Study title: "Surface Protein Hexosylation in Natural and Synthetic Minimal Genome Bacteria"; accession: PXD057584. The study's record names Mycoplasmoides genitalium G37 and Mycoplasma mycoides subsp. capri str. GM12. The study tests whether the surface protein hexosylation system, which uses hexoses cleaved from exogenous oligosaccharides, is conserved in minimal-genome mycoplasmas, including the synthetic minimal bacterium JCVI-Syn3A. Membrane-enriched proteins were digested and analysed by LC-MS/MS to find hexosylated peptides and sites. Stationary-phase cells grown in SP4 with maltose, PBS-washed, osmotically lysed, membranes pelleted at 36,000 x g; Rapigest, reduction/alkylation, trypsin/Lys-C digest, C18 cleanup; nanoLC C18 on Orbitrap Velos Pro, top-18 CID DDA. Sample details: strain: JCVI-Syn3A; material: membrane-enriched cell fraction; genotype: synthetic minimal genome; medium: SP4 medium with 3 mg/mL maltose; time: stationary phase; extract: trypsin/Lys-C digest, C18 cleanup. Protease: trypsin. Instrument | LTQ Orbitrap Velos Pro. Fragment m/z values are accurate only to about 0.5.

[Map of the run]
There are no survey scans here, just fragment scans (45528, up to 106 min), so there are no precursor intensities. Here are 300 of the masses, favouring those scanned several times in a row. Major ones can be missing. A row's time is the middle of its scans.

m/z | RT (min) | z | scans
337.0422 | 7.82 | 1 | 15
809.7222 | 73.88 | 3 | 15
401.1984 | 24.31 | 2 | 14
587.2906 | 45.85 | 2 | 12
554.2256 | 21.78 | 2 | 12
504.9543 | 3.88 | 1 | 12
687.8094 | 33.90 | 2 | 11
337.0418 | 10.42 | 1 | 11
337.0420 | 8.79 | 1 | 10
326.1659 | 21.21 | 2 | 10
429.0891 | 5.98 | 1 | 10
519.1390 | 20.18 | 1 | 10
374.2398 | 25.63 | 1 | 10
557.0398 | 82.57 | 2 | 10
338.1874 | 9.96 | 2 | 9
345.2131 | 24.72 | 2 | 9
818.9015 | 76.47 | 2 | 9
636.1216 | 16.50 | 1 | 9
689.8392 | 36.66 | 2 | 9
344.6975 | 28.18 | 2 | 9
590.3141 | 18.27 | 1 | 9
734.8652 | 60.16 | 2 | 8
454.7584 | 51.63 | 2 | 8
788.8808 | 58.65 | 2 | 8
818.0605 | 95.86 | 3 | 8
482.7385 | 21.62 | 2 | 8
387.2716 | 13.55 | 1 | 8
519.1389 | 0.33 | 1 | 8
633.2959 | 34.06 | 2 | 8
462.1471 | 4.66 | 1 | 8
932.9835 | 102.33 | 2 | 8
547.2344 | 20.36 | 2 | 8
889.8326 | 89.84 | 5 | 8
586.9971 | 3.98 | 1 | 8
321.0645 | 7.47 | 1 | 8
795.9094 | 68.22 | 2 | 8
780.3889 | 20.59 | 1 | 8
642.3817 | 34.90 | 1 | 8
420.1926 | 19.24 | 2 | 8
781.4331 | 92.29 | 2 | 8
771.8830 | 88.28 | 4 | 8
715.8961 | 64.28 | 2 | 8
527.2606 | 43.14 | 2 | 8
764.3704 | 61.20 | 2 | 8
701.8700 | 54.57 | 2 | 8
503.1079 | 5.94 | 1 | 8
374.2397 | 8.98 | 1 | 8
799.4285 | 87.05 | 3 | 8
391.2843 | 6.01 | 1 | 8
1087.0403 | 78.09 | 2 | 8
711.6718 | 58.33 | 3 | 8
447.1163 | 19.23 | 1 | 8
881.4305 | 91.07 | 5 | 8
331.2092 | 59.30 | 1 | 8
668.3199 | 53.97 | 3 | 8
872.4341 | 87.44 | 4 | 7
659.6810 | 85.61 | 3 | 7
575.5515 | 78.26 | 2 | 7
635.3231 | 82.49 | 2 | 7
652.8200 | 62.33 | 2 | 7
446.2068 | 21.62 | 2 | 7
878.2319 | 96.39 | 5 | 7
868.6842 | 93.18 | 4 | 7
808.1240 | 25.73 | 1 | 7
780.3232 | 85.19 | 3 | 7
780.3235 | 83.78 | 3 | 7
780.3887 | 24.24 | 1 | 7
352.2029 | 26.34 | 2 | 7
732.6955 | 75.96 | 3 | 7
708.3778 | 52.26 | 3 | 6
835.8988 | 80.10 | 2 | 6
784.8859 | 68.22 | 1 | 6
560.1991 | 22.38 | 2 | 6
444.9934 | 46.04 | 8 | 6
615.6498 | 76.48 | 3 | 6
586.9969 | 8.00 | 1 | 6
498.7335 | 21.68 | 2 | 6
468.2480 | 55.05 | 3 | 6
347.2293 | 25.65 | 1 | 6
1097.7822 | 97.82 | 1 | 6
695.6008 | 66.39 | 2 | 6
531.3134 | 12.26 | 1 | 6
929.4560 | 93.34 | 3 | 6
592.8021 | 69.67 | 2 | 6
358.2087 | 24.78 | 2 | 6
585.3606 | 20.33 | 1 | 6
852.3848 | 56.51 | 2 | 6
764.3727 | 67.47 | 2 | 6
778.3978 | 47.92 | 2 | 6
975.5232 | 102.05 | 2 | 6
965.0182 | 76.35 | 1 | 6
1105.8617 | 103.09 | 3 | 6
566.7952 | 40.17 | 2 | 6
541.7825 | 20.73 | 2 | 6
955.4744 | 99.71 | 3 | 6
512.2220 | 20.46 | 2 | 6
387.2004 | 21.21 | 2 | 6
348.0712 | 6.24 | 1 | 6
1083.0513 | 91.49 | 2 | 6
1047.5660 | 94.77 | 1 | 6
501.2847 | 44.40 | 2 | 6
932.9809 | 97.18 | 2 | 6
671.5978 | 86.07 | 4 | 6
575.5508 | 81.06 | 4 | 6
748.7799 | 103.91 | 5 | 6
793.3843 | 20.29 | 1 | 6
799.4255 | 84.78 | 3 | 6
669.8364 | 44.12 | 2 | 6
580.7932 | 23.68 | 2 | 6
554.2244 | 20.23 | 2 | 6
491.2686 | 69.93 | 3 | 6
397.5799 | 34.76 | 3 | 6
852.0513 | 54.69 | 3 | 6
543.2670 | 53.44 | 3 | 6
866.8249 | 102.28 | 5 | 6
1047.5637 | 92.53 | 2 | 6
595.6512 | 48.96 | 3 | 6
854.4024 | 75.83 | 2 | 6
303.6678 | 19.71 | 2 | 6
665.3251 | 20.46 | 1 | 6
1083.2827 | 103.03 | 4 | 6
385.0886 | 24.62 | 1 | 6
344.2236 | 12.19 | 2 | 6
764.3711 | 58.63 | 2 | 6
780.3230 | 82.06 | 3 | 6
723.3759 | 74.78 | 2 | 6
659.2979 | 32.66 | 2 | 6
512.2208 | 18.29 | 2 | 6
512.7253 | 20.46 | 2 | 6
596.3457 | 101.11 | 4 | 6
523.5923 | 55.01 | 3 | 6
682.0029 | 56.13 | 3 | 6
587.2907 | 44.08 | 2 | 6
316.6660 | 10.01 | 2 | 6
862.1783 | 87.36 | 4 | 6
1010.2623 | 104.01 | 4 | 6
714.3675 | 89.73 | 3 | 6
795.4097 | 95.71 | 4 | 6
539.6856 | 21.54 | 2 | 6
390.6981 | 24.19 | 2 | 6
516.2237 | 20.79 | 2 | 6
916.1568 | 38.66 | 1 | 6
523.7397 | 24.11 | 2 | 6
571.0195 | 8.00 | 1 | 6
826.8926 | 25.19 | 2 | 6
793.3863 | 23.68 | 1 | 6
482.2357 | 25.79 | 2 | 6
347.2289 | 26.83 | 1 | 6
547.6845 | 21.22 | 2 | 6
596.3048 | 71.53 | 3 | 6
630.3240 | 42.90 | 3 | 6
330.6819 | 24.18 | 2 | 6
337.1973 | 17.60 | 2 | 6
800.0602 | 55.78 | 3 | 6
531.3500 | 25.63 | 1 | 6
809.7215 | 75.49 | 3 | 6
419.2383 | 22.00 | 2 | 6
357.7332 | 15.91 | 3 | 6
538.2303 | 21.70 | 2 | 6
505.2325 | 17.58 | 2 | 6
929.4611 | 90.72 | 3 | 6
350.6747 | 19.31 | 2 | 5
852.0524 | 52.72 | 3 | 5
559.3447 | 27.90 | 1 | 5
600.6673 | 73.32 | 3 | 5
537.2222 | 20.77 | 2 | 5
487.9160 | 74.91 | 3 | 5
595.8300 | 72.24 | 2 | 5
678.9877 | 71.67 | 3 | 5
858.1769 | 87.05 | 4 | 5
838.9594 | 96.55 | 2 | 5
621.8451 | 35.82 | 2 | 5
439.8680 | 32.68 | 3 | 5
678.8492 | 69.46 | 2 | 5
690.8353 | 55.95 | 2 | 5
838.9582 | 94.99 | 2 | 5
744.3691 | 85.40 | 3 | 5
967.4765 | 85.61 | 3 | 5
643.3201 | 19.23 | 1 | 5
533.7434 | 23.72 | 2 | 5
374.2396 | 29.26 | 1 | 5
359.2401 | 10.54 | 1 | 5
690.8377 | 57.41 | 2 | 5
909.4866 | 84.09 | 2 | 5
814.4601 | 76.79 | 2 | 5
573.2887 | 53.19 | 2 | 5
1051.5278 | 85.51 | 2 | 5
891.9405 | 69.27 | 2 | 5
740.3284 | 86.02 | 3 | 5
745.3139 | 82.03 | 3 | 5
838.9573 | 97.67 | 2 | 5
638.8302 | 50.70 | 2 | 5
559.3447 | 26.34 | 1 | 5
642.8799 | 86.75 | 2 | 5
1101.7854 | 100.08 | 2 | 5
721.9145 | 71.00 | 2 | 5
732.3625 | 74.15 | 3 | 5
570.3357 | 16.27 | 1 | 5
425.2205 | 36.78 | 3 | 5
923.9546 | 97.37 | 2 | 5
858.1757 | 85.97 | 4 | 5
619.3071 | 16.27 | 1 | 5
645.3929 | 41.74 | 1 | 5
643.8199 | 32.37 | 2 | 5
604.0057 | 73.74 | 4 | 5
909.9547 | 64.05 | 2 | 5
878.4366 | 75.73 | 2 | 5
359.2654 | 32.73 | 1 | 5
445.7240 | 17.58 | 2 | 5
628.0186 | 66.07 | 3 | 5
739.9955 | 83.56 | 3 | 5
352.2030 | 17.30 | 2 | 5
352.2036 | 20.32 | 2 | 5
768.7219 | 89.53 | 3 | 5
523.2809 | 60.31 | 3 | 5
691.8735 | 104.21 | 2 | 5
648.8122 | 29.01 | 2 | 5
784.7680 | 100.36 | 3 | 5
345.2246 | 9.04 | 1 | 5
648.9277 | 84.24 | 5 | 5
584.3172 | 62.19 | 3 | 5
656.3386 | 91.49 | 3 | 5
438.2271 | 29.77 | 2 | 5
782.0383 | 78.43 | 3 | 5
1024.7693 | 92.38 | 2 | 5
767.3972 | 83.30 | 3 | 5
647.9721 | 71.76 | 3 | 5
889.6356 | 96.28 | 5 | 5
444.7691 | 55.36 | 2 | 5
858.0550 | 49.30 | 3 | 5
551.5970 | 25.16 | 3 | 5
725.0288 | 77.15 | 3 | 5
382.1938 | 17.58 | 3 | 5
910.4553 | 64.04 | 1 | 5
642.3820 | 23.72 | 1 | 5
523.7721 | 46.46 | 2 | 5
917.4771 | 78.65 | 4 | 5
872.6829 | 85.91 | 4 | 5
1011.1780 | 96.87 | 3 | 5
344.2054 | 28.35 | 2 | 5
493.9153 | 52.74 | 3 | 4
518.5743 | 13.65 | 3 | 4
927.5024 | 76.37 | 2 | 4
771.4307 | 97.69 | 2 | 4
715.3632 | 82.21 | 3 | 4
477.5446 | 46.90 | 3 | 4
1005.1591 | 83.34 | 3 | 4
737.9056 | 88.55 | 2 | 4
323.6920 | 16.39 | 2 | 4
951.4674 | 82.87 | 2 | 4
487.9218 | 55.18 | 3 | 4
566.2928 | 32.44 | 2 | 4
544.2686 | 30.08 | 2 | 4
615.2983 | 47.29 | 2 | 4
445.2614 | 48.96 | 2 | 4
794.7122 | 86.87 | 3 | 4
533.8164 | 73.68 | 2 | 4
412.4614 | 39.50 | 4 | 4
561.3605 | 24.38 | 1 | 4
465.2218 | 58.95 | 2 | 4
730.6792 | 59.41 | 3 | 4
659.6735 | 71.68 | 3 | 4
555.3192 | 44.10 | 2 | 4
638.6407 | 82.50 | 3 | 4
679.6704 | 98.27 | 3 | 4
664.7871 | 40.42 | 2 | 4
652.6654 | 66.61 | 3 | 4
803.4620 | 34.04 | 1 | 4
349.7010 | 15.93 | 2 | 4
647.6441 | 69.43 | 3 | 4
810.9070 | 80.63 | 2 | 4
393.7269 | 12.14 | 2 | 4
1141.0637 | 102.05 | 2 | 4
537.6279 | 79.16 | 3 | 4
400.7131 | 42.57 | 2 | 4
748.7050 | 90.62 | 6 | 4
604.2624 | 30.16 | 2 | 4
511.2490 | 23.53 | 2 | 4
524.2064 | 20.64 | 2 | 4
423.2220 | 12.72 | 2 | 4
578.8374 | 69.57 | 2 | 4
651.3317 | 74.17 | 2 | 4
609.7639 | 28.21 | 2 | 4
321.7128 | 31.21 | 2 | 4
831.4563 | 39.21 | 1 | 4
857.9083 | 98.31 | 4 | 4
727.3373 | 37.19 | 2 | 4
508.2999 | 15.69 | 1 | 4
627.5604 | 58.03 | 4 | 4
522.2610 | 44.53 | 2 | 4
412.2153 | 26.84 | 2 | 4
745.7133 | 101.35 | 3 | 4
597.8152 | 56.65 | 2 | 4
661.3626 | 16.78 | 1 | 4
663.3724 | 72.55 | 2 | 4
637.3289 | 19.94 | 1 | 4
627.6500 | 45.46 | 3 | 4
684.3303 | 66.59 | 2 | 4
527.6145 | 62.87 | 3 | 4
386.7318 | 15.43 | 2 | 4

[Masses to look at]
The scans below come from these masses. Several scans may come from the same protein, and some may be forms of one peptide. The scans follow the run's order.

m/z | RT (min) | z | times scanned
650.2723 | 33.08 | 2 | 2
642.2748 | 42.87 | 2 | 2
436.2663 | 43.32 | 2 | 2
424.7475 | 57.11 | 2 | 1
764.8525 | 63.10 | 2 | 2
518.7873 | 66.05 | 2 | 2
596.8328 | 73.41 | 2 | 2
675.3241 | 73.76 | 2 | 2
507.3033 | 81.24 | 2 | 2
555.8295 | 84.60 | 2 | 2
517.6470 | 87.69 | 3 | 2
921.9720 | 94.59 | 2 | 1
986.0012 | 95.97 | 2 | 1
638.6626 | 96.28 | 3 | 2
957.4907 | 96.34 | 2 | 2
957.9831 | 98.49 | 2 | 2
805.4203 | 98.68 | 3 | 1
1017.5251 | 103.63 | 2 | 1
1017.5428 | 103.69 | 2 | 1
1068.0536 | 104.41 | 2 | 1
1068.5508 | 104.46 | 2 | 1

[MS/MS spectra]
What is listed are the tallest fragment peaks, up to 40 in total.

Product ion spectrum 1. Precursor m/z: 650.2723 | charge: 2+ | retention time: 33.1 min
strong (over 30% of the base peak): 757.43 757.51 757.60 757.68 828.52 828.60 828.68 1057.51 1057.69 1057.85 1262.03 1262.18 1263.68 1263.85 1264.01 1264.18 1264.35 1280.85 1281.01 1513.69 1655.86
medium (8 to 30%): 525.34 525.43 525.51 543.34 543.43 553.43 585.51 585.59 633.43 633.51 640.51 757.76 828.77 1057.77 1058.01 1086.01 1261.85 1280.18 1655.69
Annotated peaks: 553.43 (y4); 757.51 (y6 +GM(+15.99)); 828.60 (y7 +A); 1057.69 (y9 +TQ); 543.43 (b5); 525.43 (b5-H2O)
Putative peptide: EITQAGM(+15.99)MDC(+57.02)K 0.75 / EITQAGMM(+15.99)DC(+57.02)K 0.15
From: Elongation factor Ts (tsf, P61335, Mycoplasma mycoides)

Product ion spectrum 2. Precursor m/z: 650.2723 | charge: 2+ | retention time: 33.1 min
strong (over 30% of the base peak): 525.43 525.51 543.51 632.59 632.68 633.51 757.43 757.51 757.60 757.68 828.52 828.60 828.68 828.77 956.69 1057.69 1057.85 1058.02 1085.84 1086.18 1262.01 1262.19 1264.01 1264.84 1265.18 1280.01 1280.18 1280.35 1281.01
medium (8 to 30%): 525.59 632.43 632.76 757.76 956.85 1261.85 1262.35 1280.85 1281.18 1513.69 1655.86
Annotated peaks: 757.60 (y6); 828.68 (y7 +A); 956.69 (y8 +Q); 1057.85 (y9 +T); 543.51 (b5); 525.59 (b5-H2O)
Putative peptide: EITQAGM(+15.99)MDC(+57.02)K 0.50 / EITQAGMM(+15.99)DC(+57.02)K 0.40
From: Elongation factor Ts (tsf, P61335, Mycoplasma mycoides)

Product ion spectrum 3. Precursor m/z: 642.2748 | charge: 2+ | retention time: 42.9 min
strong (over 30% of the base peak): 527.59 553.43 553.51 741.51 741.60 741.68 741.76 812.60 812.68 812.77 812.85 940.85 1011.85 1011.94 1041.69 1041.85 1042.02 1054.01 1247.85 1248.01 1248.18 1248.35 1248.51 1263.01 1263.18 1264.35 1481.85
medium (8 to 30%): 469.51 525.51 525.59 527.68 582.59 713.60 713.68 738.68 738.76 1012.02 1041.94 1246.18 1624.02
Annotated peaks: 553.51 (y4); 741.60 (y6 +GM); 812.77 (y7 +A); 940.85 (y8 +Q); 1041.85 (y9 +T); 525.51 (b5-H2O); 582.59 (b6-H2O); 713.68 (b7-H2O)
Putative peptide: EITQAGMMDC(+57.02)K 0.90
From: Elongation factor Ts (tsf, P61335, Mycoplasma mycoides)

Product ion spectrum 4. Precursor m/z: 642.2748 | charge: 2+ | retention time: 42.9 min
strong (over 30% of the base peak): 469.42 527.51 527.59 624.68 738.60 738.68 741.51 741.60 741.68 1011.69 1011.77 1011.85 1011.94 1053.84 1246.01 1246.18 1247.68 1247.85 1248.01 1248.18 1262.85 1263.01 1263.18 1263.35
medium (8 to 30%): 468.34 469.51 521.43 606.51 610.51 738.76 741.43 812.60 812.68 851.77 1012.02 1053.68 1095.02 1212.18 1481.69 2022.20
Annotated peaks: 741.60 (y6); 812.60 (y7 +A); 521.43 (y9 2+ +TQ)
Putative peptide: EITQAGMMDC(+57.02)K 0.90
From: Elongation factor Ts (tsf, P61335, Mycoplasma mycoides)

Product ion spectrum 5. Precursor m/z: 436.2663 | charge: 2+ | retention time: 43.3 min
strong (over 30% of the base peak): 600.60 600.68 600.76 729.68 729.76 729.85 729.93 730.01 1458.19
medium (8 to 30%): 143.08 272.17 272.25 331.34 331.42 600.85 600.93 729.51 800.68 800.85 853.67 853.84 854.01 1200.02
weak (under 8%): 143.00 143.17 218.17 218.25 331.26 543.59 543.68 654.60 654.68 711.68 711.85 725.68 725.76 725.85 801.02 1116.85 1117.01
Annotated peaks: 218.25 (y2 +AK); 331.34 (y3 +L); 543.68 (y5 +IV); 600.68 (y6 +G); 729.85 (y7 +E); 800.85 (y8 +A); 143.08 (b2 +AA); 272.25 (b3 +E); 654.68 (b7); 725.76 (b8 +A); 711.68 (y7-H2O)
Putative peptide: AAEGIVLAK 0.90
From: Elongation factor Ts (tsf, P61335, Mycoplasma mycoides)

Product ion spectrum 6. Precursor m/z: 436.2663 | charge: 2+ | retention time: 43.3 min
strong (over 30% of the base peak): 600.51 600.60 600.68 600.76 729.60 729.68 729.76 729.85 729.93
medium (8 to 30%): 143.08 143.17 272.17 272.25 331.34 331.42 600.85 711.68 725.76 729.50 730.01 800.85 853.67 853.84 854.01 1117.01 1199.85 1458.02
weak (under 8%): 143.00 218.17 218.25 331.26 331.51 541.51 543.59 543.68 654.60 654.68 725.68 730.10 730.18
The same precursor as scan 5 and at about the same time. The peaks in common include that scan's b7, b8, y2, y3, y5, y6, y7 and y8.
Annotated peaks: 218.17 (y2 +AK); 331.34 (y3 +L); 543.59 (y5 +IV); 600.68 (y6 +G); 729.85 (y7 +E); 800.85 (y8 +A); 143.08 (b2 +AA); 272.25 (b3 +E); 541.51 (b6 +GIV); 654.68 (b7 +L); 725.76 (b8 +A); 711.68 (y7-H2O)
Putative peptide: AAEGIVLAK 0.90
From: Elongation factor Ts (tsf, P61335, Mycoplasma mycoides)

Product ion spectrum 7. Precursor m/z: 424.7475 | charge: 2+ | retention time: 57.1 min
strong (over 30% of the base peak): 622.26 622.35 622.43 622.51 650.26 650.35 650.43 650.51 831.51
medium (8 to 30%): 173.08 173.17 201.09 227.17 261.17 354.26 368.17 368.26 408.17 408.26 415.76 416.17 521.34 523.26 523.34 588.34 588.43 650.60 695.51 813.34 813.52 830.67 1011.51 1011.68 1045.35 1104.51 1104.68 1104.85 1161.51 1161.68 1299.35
Annotated peaks: 261.17 (y2 +NK); 523.34 (y4 +FD); 622.35 (y5 +V); 368.26 (y6 2+ +L); 227.17 (b2 +LL); 588.43 (b5 +VFD); 415.76 (precursor-H2O 2+)
Putative peptide: LLVFDNK 0.70
From: Elongation factor Ts (tsf, P61335, Mycoplasma mycoides), if the peptide is right

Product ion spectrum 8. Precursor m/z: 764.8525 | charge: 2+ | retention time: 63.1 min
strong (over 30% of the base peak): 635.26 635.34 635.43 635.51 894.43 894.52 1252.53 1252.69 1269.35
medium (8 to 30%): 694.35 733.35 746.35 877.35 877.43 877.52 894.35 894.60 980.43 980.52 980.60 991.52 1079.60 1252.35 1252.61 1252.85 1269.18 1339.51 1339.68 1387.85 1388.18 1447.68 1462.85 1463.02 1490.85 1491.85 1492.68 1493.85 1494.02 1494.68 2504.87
Annotated peaks: 635.34 (y5); 1252.53 (y10); 894.52 (b7); 877.43 (b7-NH3); 991.52 (y8 or b8)
Putative peptide: YINM(+15.99)DQIPEDFK 0.90
From: Elongation factor Ts (tsf, P61335, Mycoplasma mycoides)

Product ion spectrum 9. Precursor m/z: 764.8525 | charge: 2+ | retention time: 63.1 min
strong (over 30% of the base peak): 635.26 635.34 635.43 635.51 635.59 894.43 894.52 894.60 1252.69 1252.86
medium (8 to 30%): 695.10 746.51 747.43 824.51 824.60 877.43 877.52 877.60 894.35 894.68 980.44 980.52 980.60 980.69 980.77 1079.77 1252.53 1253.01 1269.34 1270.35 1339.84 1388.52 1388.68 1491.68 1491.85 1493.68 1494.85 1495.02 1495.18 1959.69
The same precursor as scan 8 and at about the same time. The peaks in common include scan 8's b7, y5 and y10.
Annotated peaks: 635.43 (y5); 1252.69 (y10); 894.52 (b7); 877.52 (b7-NH3)
Putative peptide: YINM(+15.99)DQIPEDFK 0.60
From: Elongation factor Ts (tsf, P61335, Mycoplasma mycoides), if the peptide is right

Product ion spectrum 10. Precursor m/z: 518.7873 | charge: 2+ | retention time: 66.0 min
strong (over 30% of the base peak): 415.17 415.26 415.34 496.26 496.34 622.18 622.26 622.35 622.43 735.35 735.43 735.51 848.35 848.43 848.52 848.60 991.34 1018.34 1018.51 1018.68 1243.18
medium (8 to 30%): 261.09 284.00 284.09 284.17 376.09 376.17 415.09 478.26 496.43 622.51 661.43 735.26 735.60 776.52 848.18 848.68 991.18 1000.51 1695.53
Annotated peaks: 261.09 (y2 +NK); 376.17 (y3 +D); 622.35 (y5 +VF); 735.43 (y6 +L); 848.52 (y7 +L); 415.26 (b4); 661.43 (b6 +VF); 776.52 (b7 +D); 284.09 (b3-H2O); 496.34 (b5-H2O)
Putative peptide: STLLVFDNK 0.99
From: Elongation factor Ts (tsf, P61335, Mycoplasma mycoides)

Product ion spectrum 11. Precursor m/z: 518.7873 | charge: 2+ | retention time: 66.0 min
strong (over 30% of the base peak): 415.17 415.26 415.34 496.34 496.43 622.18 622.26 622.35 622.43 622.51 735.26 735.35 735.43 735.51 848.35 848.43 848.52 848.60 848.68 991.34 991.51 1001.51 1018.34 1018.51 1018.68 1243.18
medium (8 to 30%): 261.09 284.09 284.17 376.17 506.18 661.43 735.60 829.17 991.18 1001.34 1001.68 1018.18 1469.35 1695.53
The same precursor as scan 10 and at about the same time. Recurring here: that scan's b4, b6, y2, y3, y5, y6 and y7.
Annotated peaks: 261.09 (y2 +NK); 376.17 (y3 +D); 622.35 (y5 +VF); 735.43 (y6 +L); 848.52 (y7 +L); 415.26 (b4); 661.43 (b6 +VF); 506.18 (y4-NH3); 284.09 (b3-H2O); 496.34 (b5-H2O)
Putative peptide: STLLVFDNK 0.99
From: Elongation factor Ts (tsf, P61335, Mycoplasma mycoides)

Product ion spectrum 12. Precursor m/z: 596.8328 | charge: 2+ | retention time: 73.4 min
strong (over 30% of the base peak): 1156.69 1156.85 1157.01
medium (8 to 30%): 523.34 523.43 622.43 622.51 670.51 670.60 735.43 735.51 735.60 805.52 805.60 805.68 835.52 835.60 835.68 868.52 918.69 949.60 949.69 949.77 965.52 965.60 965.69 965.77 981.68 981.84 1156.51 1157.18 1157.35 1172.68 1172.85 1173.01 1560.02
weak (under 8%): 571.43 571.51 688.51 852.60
Annotated peaks: 523.34 (y4); 622.43 (y5 +V); 735.51 (y6 +L); 949.69 (y8 +TL); 571.43 (b5); 670.51 (b6 +V)
Putative peptide: (+57.02)-VSTLLVFDNK 0.35
From: Elongation factor Ts (tsf, P61335, Mycoplasma mycoides), if the peptide is right

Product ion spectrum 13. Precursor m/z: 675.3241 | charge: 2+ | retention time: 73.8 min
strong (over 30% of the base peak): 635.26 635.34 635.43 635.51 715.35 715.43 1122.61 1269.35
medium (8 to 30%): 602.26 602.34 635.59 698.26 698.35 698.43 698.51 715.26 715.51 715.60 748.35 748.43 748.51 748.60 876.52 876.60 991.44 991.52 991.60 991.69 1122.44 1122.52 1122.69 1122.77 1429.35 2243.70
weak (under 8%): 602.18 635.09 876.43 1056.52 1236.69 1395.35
Annotated peaks: 635.34 (y5); 748.43 (y6 +I); 876.52 (y7 +Q); 991.52 (y8 +D); 1122.61 (y9 +M); 1236.69 (y10 +N); 602.26 (b5); 715.43 (b6 +I); 1056.52 (b9 +PED); 698.35 (b6-NH3)
Putative peptide: INMDQIPEDFK 0.99
From: Elongation factor Ts (tsf, P61335, Mycoplasma mycoides)

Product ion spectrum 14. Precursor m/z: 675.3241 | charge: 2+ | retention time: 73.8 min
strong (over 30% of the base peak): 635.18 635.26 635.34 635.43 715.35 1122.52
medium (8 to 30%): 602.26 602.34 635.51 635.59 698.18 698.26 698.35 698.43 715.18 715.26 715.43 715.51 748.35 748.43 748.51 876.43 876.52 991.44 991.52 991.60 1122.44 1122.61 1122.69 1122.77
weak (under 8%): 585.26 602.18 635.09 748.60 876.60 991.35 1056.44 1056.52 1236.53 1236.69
The same precursor as scan 13 and at about the same time. Shared peaks include that scan's b6, b9, y5, y6, y7, y8, y9 and y10.
Annotated peaks: 635.34 (y5); 748.43 (y6 +I); 876.52 (y7 +Q); 991.52 (y8 +D); 1122.52 (y9 +M); 1236.69 (y10 +N); 602.26 (b5); 715.35 (b6 +I); 1056.44 (b9 +PED); 585.26 (b5-NH3); 698.35 (b6-NH3)
Putative peptide: INMDQIPEDFK 0.99
From: Elongation factor Ts (tsf, P61335, Mycoplasma mycoides)

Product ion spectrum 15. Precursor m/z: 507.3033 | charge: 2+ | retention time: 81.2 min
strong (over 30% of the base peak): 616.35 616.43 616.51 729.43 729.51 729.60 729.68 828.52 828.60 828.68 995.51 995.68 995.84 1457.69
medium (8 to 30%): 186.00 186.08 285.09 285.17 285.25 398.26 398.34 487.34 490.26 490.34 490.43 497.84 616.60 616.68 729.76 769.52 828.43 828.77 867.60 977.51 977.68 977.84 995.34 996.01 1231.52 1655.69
Annotated peaks: 487.34 (y4); 616.43 (y5 +E); 729.51 (y6 +L); 828.60 (y7 +V); 186.08 (b2 +AN); 285.17 (b3 +V); 398.26 (b4 +L); 867.60 (b8)
Putative peptide: ANVLENILK 0.90
From: Elongation factor Ts (tsf, P61335, Mycoplasma mycoides)

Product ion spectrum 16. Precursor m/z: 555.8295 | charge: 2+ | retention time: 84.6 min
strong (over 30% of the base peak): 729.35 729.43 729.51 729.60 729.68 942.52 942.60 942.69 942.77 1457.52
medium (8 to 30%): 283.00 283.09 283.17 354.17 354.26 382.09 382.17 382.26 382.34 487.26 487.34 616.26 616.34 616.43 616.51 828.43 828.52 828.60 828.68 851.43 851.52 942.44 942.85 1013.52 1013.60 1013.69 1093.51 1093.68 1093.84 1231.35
Relative to scan 15, the neutral mass is about 97.05 Da heavier. Recurring here: scan 15's y4, y5, y6 and y7. Shifted by that mass: that scan's b2 to 283.09 (b3 here), b3 to 382.17 (b4 here).
Annotated peaks: 487.34 (y4); 616.34 (y5 +E); 729.51 (y6 +L); 828.52 (y7 +V); 942.60 (y8 +N); 1013.60 (y9 +A); 283.09 (b3 +PAN); 382.17 (b4 +V); 851.52 (b8); 354.26 (a4)
Putative peptide: PANVLENILK 0.99
From: Elongation factor Ts (tsf, P61335, Mycoplasma mycoides)

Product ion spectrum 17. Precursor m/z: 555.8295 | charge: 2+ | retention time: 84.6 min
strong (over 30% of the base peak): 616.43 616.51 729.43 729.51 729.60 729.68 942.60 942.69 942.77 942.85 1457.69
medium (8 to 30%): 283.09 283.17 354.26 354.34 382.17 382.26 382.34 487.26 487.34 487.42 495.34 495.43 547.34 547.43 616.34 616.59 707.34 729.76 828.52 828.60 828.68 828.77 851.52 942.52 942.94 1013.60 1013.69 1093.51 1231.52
The same precursor as scan 16 and at about the same time. Shared peaks include that scan's b4, b8, y4, y5, y6, y7, y8 and y9.
Annotated peaks: 487.34 (y4); 616.43 (y5 +E); 729.51 (y6 +L); 828.60 (y7 +V); 942.69 (y8 +N); 1013.60 (y9 +A); 283.17 (b3 +PAN); 382.26 (b4 +V); 495.43 (b5 +L); 851.52 (b8 +ENI); 354.26 (a4)
Putative peptide: PANVLENILK 0.99
From: Elongation factor Ts (tsf, P61335, Mycoplasma mycoides)

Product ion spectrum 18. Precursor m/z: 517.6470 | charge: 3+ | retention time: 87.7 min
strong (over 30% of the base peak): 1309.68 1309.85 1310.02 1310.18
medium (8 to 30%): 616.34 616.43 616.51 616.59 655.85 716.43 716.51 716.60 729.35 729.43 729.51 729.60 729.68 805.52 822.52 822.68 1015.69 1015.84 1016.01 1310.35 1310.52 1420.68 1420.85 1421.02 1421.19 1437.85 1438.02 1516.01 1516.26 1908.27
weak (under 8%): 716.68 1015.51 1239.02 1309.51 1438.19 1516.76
Compared with scan 16, this peptide measures about 440.27 Da heavier. The peaks in common include scan 16's y5 and y6. Moved by the same mass: scan 16's b4 to 822.52 (b8 here).
Annotated peaks: 616.43 (y5); 729.51 (y6 +L); 1239.02 (y11); 1309.85 (y12 +A); 655.85 (y12 2+); 1438.02 (y13 +Q); 822.52 (b8); 1420.85 (y13-NH3); 805.52 (b8-NH3)
Putative peptide: LQAKPANVLENILK 0.90
From: Elongation factor Ts (tsf, P61335, Mycoplasma mycoides)

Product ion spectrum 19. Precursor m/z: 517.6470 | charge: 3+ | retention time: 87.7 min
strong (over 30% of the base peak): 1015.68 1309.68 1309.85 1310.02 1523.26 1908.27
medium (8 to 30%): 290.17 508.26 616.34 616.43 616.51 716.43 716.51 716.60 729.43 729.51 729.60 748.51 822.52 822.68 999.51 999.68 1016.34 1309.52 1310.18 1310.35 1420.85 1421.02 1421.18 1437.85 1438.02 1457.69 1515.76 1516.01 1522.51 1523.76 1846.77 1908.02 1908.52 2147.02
Same precursor as scan 18 and at about the same time. The peaks in common include that scan's b8, y5, y6, y12 and y13.
Annotated peaks: 616.43 (y5); 729.51 (y6 +L); 1309.85 (y12); 1437.85 (y13 +Q); 822.52 (b8); 1420.85 (y13-NH3)
Putative peptide: LQAKPANVLENILK 0.90
From: Elongation factor Ts (tsf, P61335, Mycoplasma mycoides)

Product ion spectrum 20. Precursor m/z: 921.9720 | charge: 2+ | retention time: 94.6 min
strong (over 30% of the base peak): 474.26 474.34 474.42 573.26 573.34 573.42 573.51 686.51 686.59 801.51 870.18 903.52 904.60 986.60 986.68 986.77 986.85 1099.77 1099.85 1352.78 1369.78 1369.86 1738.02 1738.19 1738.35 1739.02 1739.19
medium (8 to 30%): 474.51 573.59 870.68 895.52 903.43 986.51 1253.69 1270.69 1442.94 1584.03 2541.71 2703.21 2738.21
Annotated peaks: 474.34 (y3 +WLR); 573.42 (y4 +V); 686.51 (y5 +I); 986.68 (y8 +DNA); 1099.77 (y9 +I); 1442.94 (y12 +DNN); 1270.69 (b12); 1369.78 (b13 +V); 1584.03 (y14-NH3); 1253.69 (b12-NH3); 1352.78 (b13-NH3)
Putative peptide: LEASDNNIDNAIVWLR 0.90
From: Elongation factor Ts (tsf, P61335, Mycoplasma mycoides)

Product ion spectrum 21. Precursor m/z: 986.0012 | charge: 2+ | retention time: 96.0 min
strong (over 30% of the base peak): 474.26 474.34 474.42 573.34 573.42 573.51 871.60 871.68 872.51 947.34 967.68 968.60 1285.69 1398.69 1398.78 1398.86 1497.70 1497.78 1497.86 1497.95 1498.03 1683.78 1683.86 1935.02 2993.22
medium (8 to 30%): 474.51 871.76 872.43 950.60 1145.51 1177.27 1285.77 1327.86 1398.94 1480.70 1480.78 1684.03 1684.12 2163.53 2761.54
Annotated peaks: 474.34 (y3 +WLR); 573.42 (y4 +V); 871.60 (y7 +NAI); 1327.86 (y11); 1285.69 (b12); 1398.78 (b13 +I); 1497.86 (b14 +V); 1683.86 (b15 +W); 967.68 (b9-H2O); 1480.78 (b14-NH3); 968.60 (b9-NH3 or y8-H2O)
Putative peptide: (+57.02)-ALEASDNNIDNAIVWLR 0.30
From: Elongation factor Ts (tsf, P61335, Mycoplasma mycoides), if the peptide is right

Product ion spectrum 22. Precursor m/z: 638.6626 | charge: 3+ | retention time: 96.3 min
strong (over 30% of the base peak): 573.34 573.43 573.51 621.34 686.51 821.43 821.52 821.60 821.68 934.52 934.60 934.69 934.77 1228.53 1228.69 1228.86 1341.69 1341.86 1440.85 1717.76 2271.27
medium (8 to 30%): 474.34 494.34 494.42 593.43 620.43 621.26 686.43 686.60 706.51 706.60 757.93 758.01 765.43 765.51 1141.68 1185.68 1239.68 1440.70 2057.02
Relative to scan 20, this peptide measures about 71.04 Da heavier. Recurring here: scan 20's y3, y4 and y5. Shifted by that mass: that scan's b12 to 1341.86 (b13 here), b13 to 1440.85 (b14 here).
Annotated peaks: 474.34 (y3 +WLR); 573.43 (y4 +V); 686.51 (y5 +I); 765.43 (y13 2+); 1228.69 (b12); 1341.86 (b13 +I); 1440.85 (b14 +V)
Putative peptide: ALEASDNNIDNAIVWLR 0.90
From: Elongation factor Ts (tsf, P61335, Mycoplasma mycoides)

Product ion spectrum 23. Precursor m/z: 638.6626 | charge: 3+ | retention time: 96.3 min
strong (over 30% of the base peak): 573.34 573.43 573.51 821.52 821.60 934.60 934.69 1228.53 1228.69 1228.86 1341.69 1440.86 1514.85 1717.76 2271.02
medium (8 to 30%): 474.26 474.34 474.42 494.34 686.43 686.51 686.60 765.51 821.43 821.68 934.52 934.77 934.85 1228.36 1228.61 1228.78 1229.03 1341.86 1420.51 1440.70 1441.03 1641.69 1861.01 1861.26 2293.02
The same precursor as scan 22 and at about the same time. The peaks in common include that scan's b12, b13, b14, y3, y4, y5 and y13 2+.
Annotated peaks: 474.34 (y3 +WLR); 573.43 (y4 +V); 686.51 (y5 +I); 765.51 (y13 2+); 1228.69 (b12); 1341.69 (b13 +I); 1440.86 (b14 +V)
Putative peptide: ALEASDNNIDNAIVWLR 0.90
From: Elongation factor Ts (tsf, P61335, Mycoplasma mycoides)

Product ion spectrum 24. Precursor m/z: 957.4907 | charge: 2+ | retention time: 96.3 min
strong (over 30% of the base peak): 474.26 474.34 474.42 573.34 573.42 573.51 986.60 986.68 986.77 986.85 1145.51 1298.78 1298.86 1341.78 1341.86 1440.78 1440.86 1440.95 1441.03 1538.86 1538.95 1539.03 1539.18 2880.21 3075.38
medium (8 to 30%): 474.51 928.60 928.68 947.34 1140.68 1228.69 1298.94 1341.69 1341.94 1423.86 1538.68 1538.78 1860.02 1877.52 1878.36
The same neutral mass as scan 22, at another charge and at about the same time. The peaks in common include that scan's b12, b13, b14, y3 and y4.
Annotated peaks: 474.34 (y3 +WLR); 573.42 (y4 +V); 986.68 (y8); 928.60 (b9); 1228.69 (b12 +DNA); 1341.78 (b13 +I); 1440.95 (b14 +V); 1140.68 (b11-NH3); 1423.86 (b14-NH3)
Putative peptide: ALEASDNNIDNAIVWLR 0.90
From: Elongation factor Ts (tsf, P61335, Mycoplasma mycoides)

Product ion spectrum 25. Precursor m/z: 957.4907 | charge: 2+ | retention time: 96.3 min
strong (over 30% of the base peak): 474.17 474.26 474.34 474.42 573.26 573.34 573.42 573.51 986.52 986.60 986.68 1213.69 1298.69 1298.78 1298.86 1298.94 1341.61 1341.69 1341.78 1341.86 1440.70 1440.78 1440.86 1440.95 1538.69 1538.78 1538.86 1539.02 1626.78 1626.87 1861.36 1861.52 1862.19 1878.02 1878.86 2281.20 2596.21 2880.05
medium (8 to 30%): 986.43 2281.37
The same precursor as scan 24 and at about the same time. The peaks in common include scan 24's b13, b14, y3, y4 and y8.
Annotated peaks: 474.26 (y3 +WLR); 573.34 (y4 +V); 986.60 (y8); 1213.69 (y10 +NI); 1341.69 (b13); 1440.78 (b14 +V); 1626.87 (b15 +W)
Putative peptide: ALEASDNNIDNAIVWLR 0.90
From: Elongation factor Ts (tsf, P61335, Mycoplasma mycoides)

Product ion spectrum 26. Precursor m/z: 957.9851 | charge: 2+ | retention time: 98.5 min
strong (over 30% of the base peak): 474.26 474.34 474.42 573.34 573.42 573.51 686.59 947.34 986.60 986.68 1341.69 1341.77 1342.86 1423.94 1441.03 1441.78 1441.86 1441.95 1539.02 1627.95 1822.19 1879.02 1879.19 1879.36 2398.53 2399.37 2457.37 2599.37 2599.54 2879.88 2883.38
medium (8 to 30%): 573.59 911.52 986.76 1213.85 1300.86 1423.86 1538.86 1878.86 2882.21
Compared with scan 24, this peptide measures about 0.99 Da heavier. The peaks in common include that scan's y3, y4 and y8.
Annotated peaks: 474.34 (y3 +WLR); 573.42 (y4 +V); 686.59 (y5 +I); 986.68 (y8 +DNA); 1213.85 (y10 +NI); 1441.95 (b14); 1627.95 (b15 +W); 911.52 (b9-H2O); 1423.86 (b14-H2O)
Putative peptide: ALEASDN(+0.98)NIDNAIVWLR 0.65 / ALEASDNN(+0.98)IDNAIVWLR 0.10
From: Elongation factor Ts (tsf, P61335, Mycoplasma mycoides), if the peptide is right

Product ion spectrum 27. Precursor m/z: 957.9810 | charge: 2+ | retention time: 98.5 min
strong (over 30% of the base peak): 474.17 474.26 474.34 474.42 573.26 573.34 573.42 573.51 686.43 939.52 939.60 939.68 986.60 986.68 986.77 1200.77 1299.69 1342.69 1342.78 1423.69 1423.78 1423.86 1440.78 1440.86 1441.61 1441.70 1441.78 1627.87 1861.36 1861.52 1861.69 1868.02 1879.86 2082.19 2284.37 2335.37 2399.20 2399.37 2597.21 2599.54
Annotated peaks: 474.26 (y3 +WLR); 573.34 (y4 +V); 686.43 (y5 +I); 986.68 (y8 +DNA); 1342.69 (b13); 1441.70 (b14 +V); 1627.87 (b15 +W); 1423.78 (b14-H2O)
Putative peptide: ALEASDNN(+0.98)IDNAIVWLR 0.45 / ALEASDN(+0.98)NIDNAIVWLR 0.35
From: Elongation factor Ts (tsf, P61335, Mycoplasma mycoides)

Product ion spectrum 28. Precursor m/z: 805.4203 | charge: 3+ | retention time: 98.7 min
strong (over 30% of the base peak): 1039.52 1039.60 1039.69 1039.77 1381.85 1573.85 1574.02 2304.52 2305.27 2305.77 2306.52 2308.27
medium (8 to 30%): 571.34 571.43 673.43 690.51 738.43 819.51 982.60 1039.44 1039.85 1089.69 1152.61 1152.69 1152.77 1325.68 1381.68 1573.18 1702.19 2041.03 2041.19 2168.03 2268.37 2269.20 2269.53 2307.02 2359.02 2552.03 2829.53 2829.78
Annotated peaks: 673.43 (y6); 1089.69 (y10); 738.43 (y14 2+); 1702.19 (y16 +LL); 1325.68 (b13); 2041.19 (b20); 2268.37 (b22 +QV); 2269.20 (b22 isotope)
Putative peptide: VDEIANALLNSNASSLEEGLQVK 0.45
From: Elongation factor Ts (tsf, P61335, Mycoplasma mycoides), if the peptide is right

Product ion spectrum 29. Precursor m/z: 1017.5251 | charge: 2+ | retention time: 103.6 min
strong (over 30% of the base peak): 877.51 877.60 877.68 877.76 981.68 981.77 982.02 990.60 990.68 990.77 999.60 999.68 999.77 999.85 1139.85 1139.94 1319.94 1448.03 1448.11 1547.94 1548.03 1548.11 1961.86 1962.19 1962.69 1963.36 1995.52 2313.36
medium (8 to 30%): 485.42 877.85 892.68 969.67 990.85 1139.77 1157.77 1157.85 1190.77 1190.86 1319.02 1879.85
Annotated peaks: 877.68 (y9); 990.68 (y10 +I); 1190.86 (y12 +SL); 1319.02 (y13 +Q); 1448.11 (y14 +E); 1157.85 (b11); 1139.85 (b11-H2O)
Putative peptide: DSGLTIEQSLISATATIGEK 0.75
From: Elongation factor Ts (tsf, P61335, Mycoplasma mycoides), if the peptide is right

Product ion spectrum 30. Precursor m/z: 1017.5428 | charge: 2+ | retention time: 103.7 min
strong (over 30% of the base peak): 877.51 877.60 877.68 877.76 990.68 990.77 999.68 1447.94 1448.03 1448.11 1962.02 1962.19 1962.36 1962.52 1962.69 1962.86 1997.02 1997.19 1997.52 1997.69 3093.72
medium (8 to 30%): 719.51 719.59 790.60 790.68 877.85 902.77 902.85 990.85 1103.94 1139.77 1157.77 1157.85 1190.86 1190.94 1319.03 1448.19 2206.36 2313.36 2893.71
Annotated peaks: 719.59 (y7); 790.68 (y8 +A); 877.68 (y9 +S); 990.77 (y10 +I); 1103.94 (y11 +L); 1190.86 (y12 +S); 1319.03 (y13 +Q); 1448.03 (y14 +E); 1157.85 (b11); 1139.77 (b11-H2O)
Putative peptide: DSGLTIEQSLISATATIGEK 0.90
From: Elongation factor Ts (tsf, P61335, Mycoplasma mycoides)

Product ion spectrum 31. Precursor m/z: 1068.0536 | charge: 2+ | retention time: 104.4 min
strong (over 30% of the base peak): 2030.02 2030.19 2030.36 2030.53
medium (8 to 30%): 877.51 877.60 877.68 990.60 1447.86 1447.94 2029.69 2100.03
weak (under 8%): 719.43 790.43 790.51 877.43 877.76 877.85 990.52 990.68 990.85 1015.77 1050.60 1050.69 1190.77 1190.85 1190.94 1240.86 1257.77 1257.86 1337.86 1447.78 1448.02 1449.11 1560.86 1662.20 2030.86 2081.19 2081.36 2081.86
Against scan 30, the neutral mass is about 101.02 Da heavier. The peaks in common include that scan's y7, y8, y9, y10, y12 and y14.
Annotated peaks: 719.43 (y7); 790.51 (y8 +A); 877.60 (y9 +S); 990.60 (y10 +I); 1190.85 (y12 +SL); 1447.86 (y14 +EQ); 1015.77 (b10-NH3); 1240.86 (b12-H2O)
Putative peptide: TDSGLTIEQSLISATATIGEK 0.90
From: Elongation factor Ts (tsf, P61335, Mycoplasma mycoides)

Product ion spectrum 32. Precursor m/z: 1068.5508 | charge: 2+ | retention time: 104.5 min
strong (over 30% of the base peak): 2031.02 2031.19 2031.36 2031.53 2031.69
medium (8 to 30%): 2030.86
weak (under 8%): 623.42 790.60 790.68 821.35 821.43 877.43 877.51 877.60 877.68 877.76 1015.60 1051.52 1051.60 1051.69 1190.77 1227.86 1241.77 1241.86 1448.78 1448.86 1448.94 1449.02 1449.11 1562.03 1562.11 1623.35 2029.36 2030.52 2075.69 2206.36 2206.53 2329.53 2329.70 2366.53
Annotated peaks: 790.68 (y8); 877.60 (y9 +S); 1448.86 (y14); 1015.60 (b10-H2O); 1241.86 (b12-H2O)
Putative peptide: TDSGLTIEQ(+0.98)SLISATATIGEK 0.75
From: Elongation factor Ts (tsf, P61335, Mycoplasma mycoides), if the peptide is right

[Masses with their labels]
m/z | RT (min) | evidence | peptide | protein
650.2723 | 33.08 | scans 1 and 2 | EITQAGM(+15.99)MDC(+57.02)K (site uncertain) | tsf
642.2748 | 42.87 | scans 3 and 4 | EITQAGMMDC(+57.02)K | tsf
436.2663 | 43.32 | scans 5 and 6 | AAEGIVLAK | tsf
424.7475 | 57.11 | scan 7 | LLVFDNK (uncertain) | tsf, if the peptide is right
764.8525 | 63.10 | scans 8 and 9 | YINM(+15.99)DQIPEDFK | tsf
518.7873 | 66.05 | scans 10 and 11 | STLLVFDNK | tsf
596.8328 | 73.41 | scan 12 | (+57.02)-VSTLLVFDNK (only a guess) | tsf, if the peptide is right
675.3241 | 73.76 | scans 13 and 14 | INMDQIPEDFK | tsf
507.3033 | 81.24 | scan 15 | ANVLENILK | tsf
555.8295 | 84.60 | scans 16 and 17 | PANVLENILK | tsf
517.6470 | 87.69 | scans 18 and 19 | LQAKPANVLENILK | tsf
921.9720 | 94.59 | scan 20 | LEASDNNIDNAIVWLR | tsf
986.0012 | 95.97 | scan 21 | (+57.02)-ALEASDNNIDNAIVWLR (only a guess) | tsf, if the peptide is right
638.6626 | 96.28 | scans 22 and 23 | ALEASDNNIDNAIVWLR | tsf
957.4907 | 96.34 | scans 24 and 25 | ALEASDNNIDNAIVWLR | tsf
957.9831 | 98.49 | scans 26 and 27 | ALEASDN(+0.98)NIDNAIVWLR (uncertain) | tsf, if the peptide is right
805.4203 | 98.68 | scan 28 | VDEIANALLNSNASSLEEGLQVK (only a guess) | tsf, if the peptide is right
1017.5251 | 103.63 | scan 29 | DSGLTIEQSLISATATIGEK (uncertain) | tsf, if the peptide is right
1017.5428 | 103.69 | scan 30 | DSGLTIEQSLISATATIGEK | tsf
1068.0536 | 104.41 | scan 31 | TDSGLTIEQSLISATATIGEK | tsf
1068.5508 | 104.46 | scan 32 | TDSGLTIEQ(+0.98)SLISATATIGEK (uncertain) | tsf, if the peptide is right

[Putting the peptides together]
- Scans 1, 2, 3, 4, 5, 6, 8, 10, 11, 13, 14, 15, 16, 17, 18, 19, 20, 22, 23, 24, 25, 27, 30 and 31: 12 peptides of Elongation factor Ts (tsf, P61335, Mycoplasma mycoides). These scans cover residues 13-23, 25-41, 56-64, 115-135, 162-170, 190-201 and 218-231 of its 295 residues. Scans 7, 9, 12, 21, 26, 28, 29 and 32 may belong here too.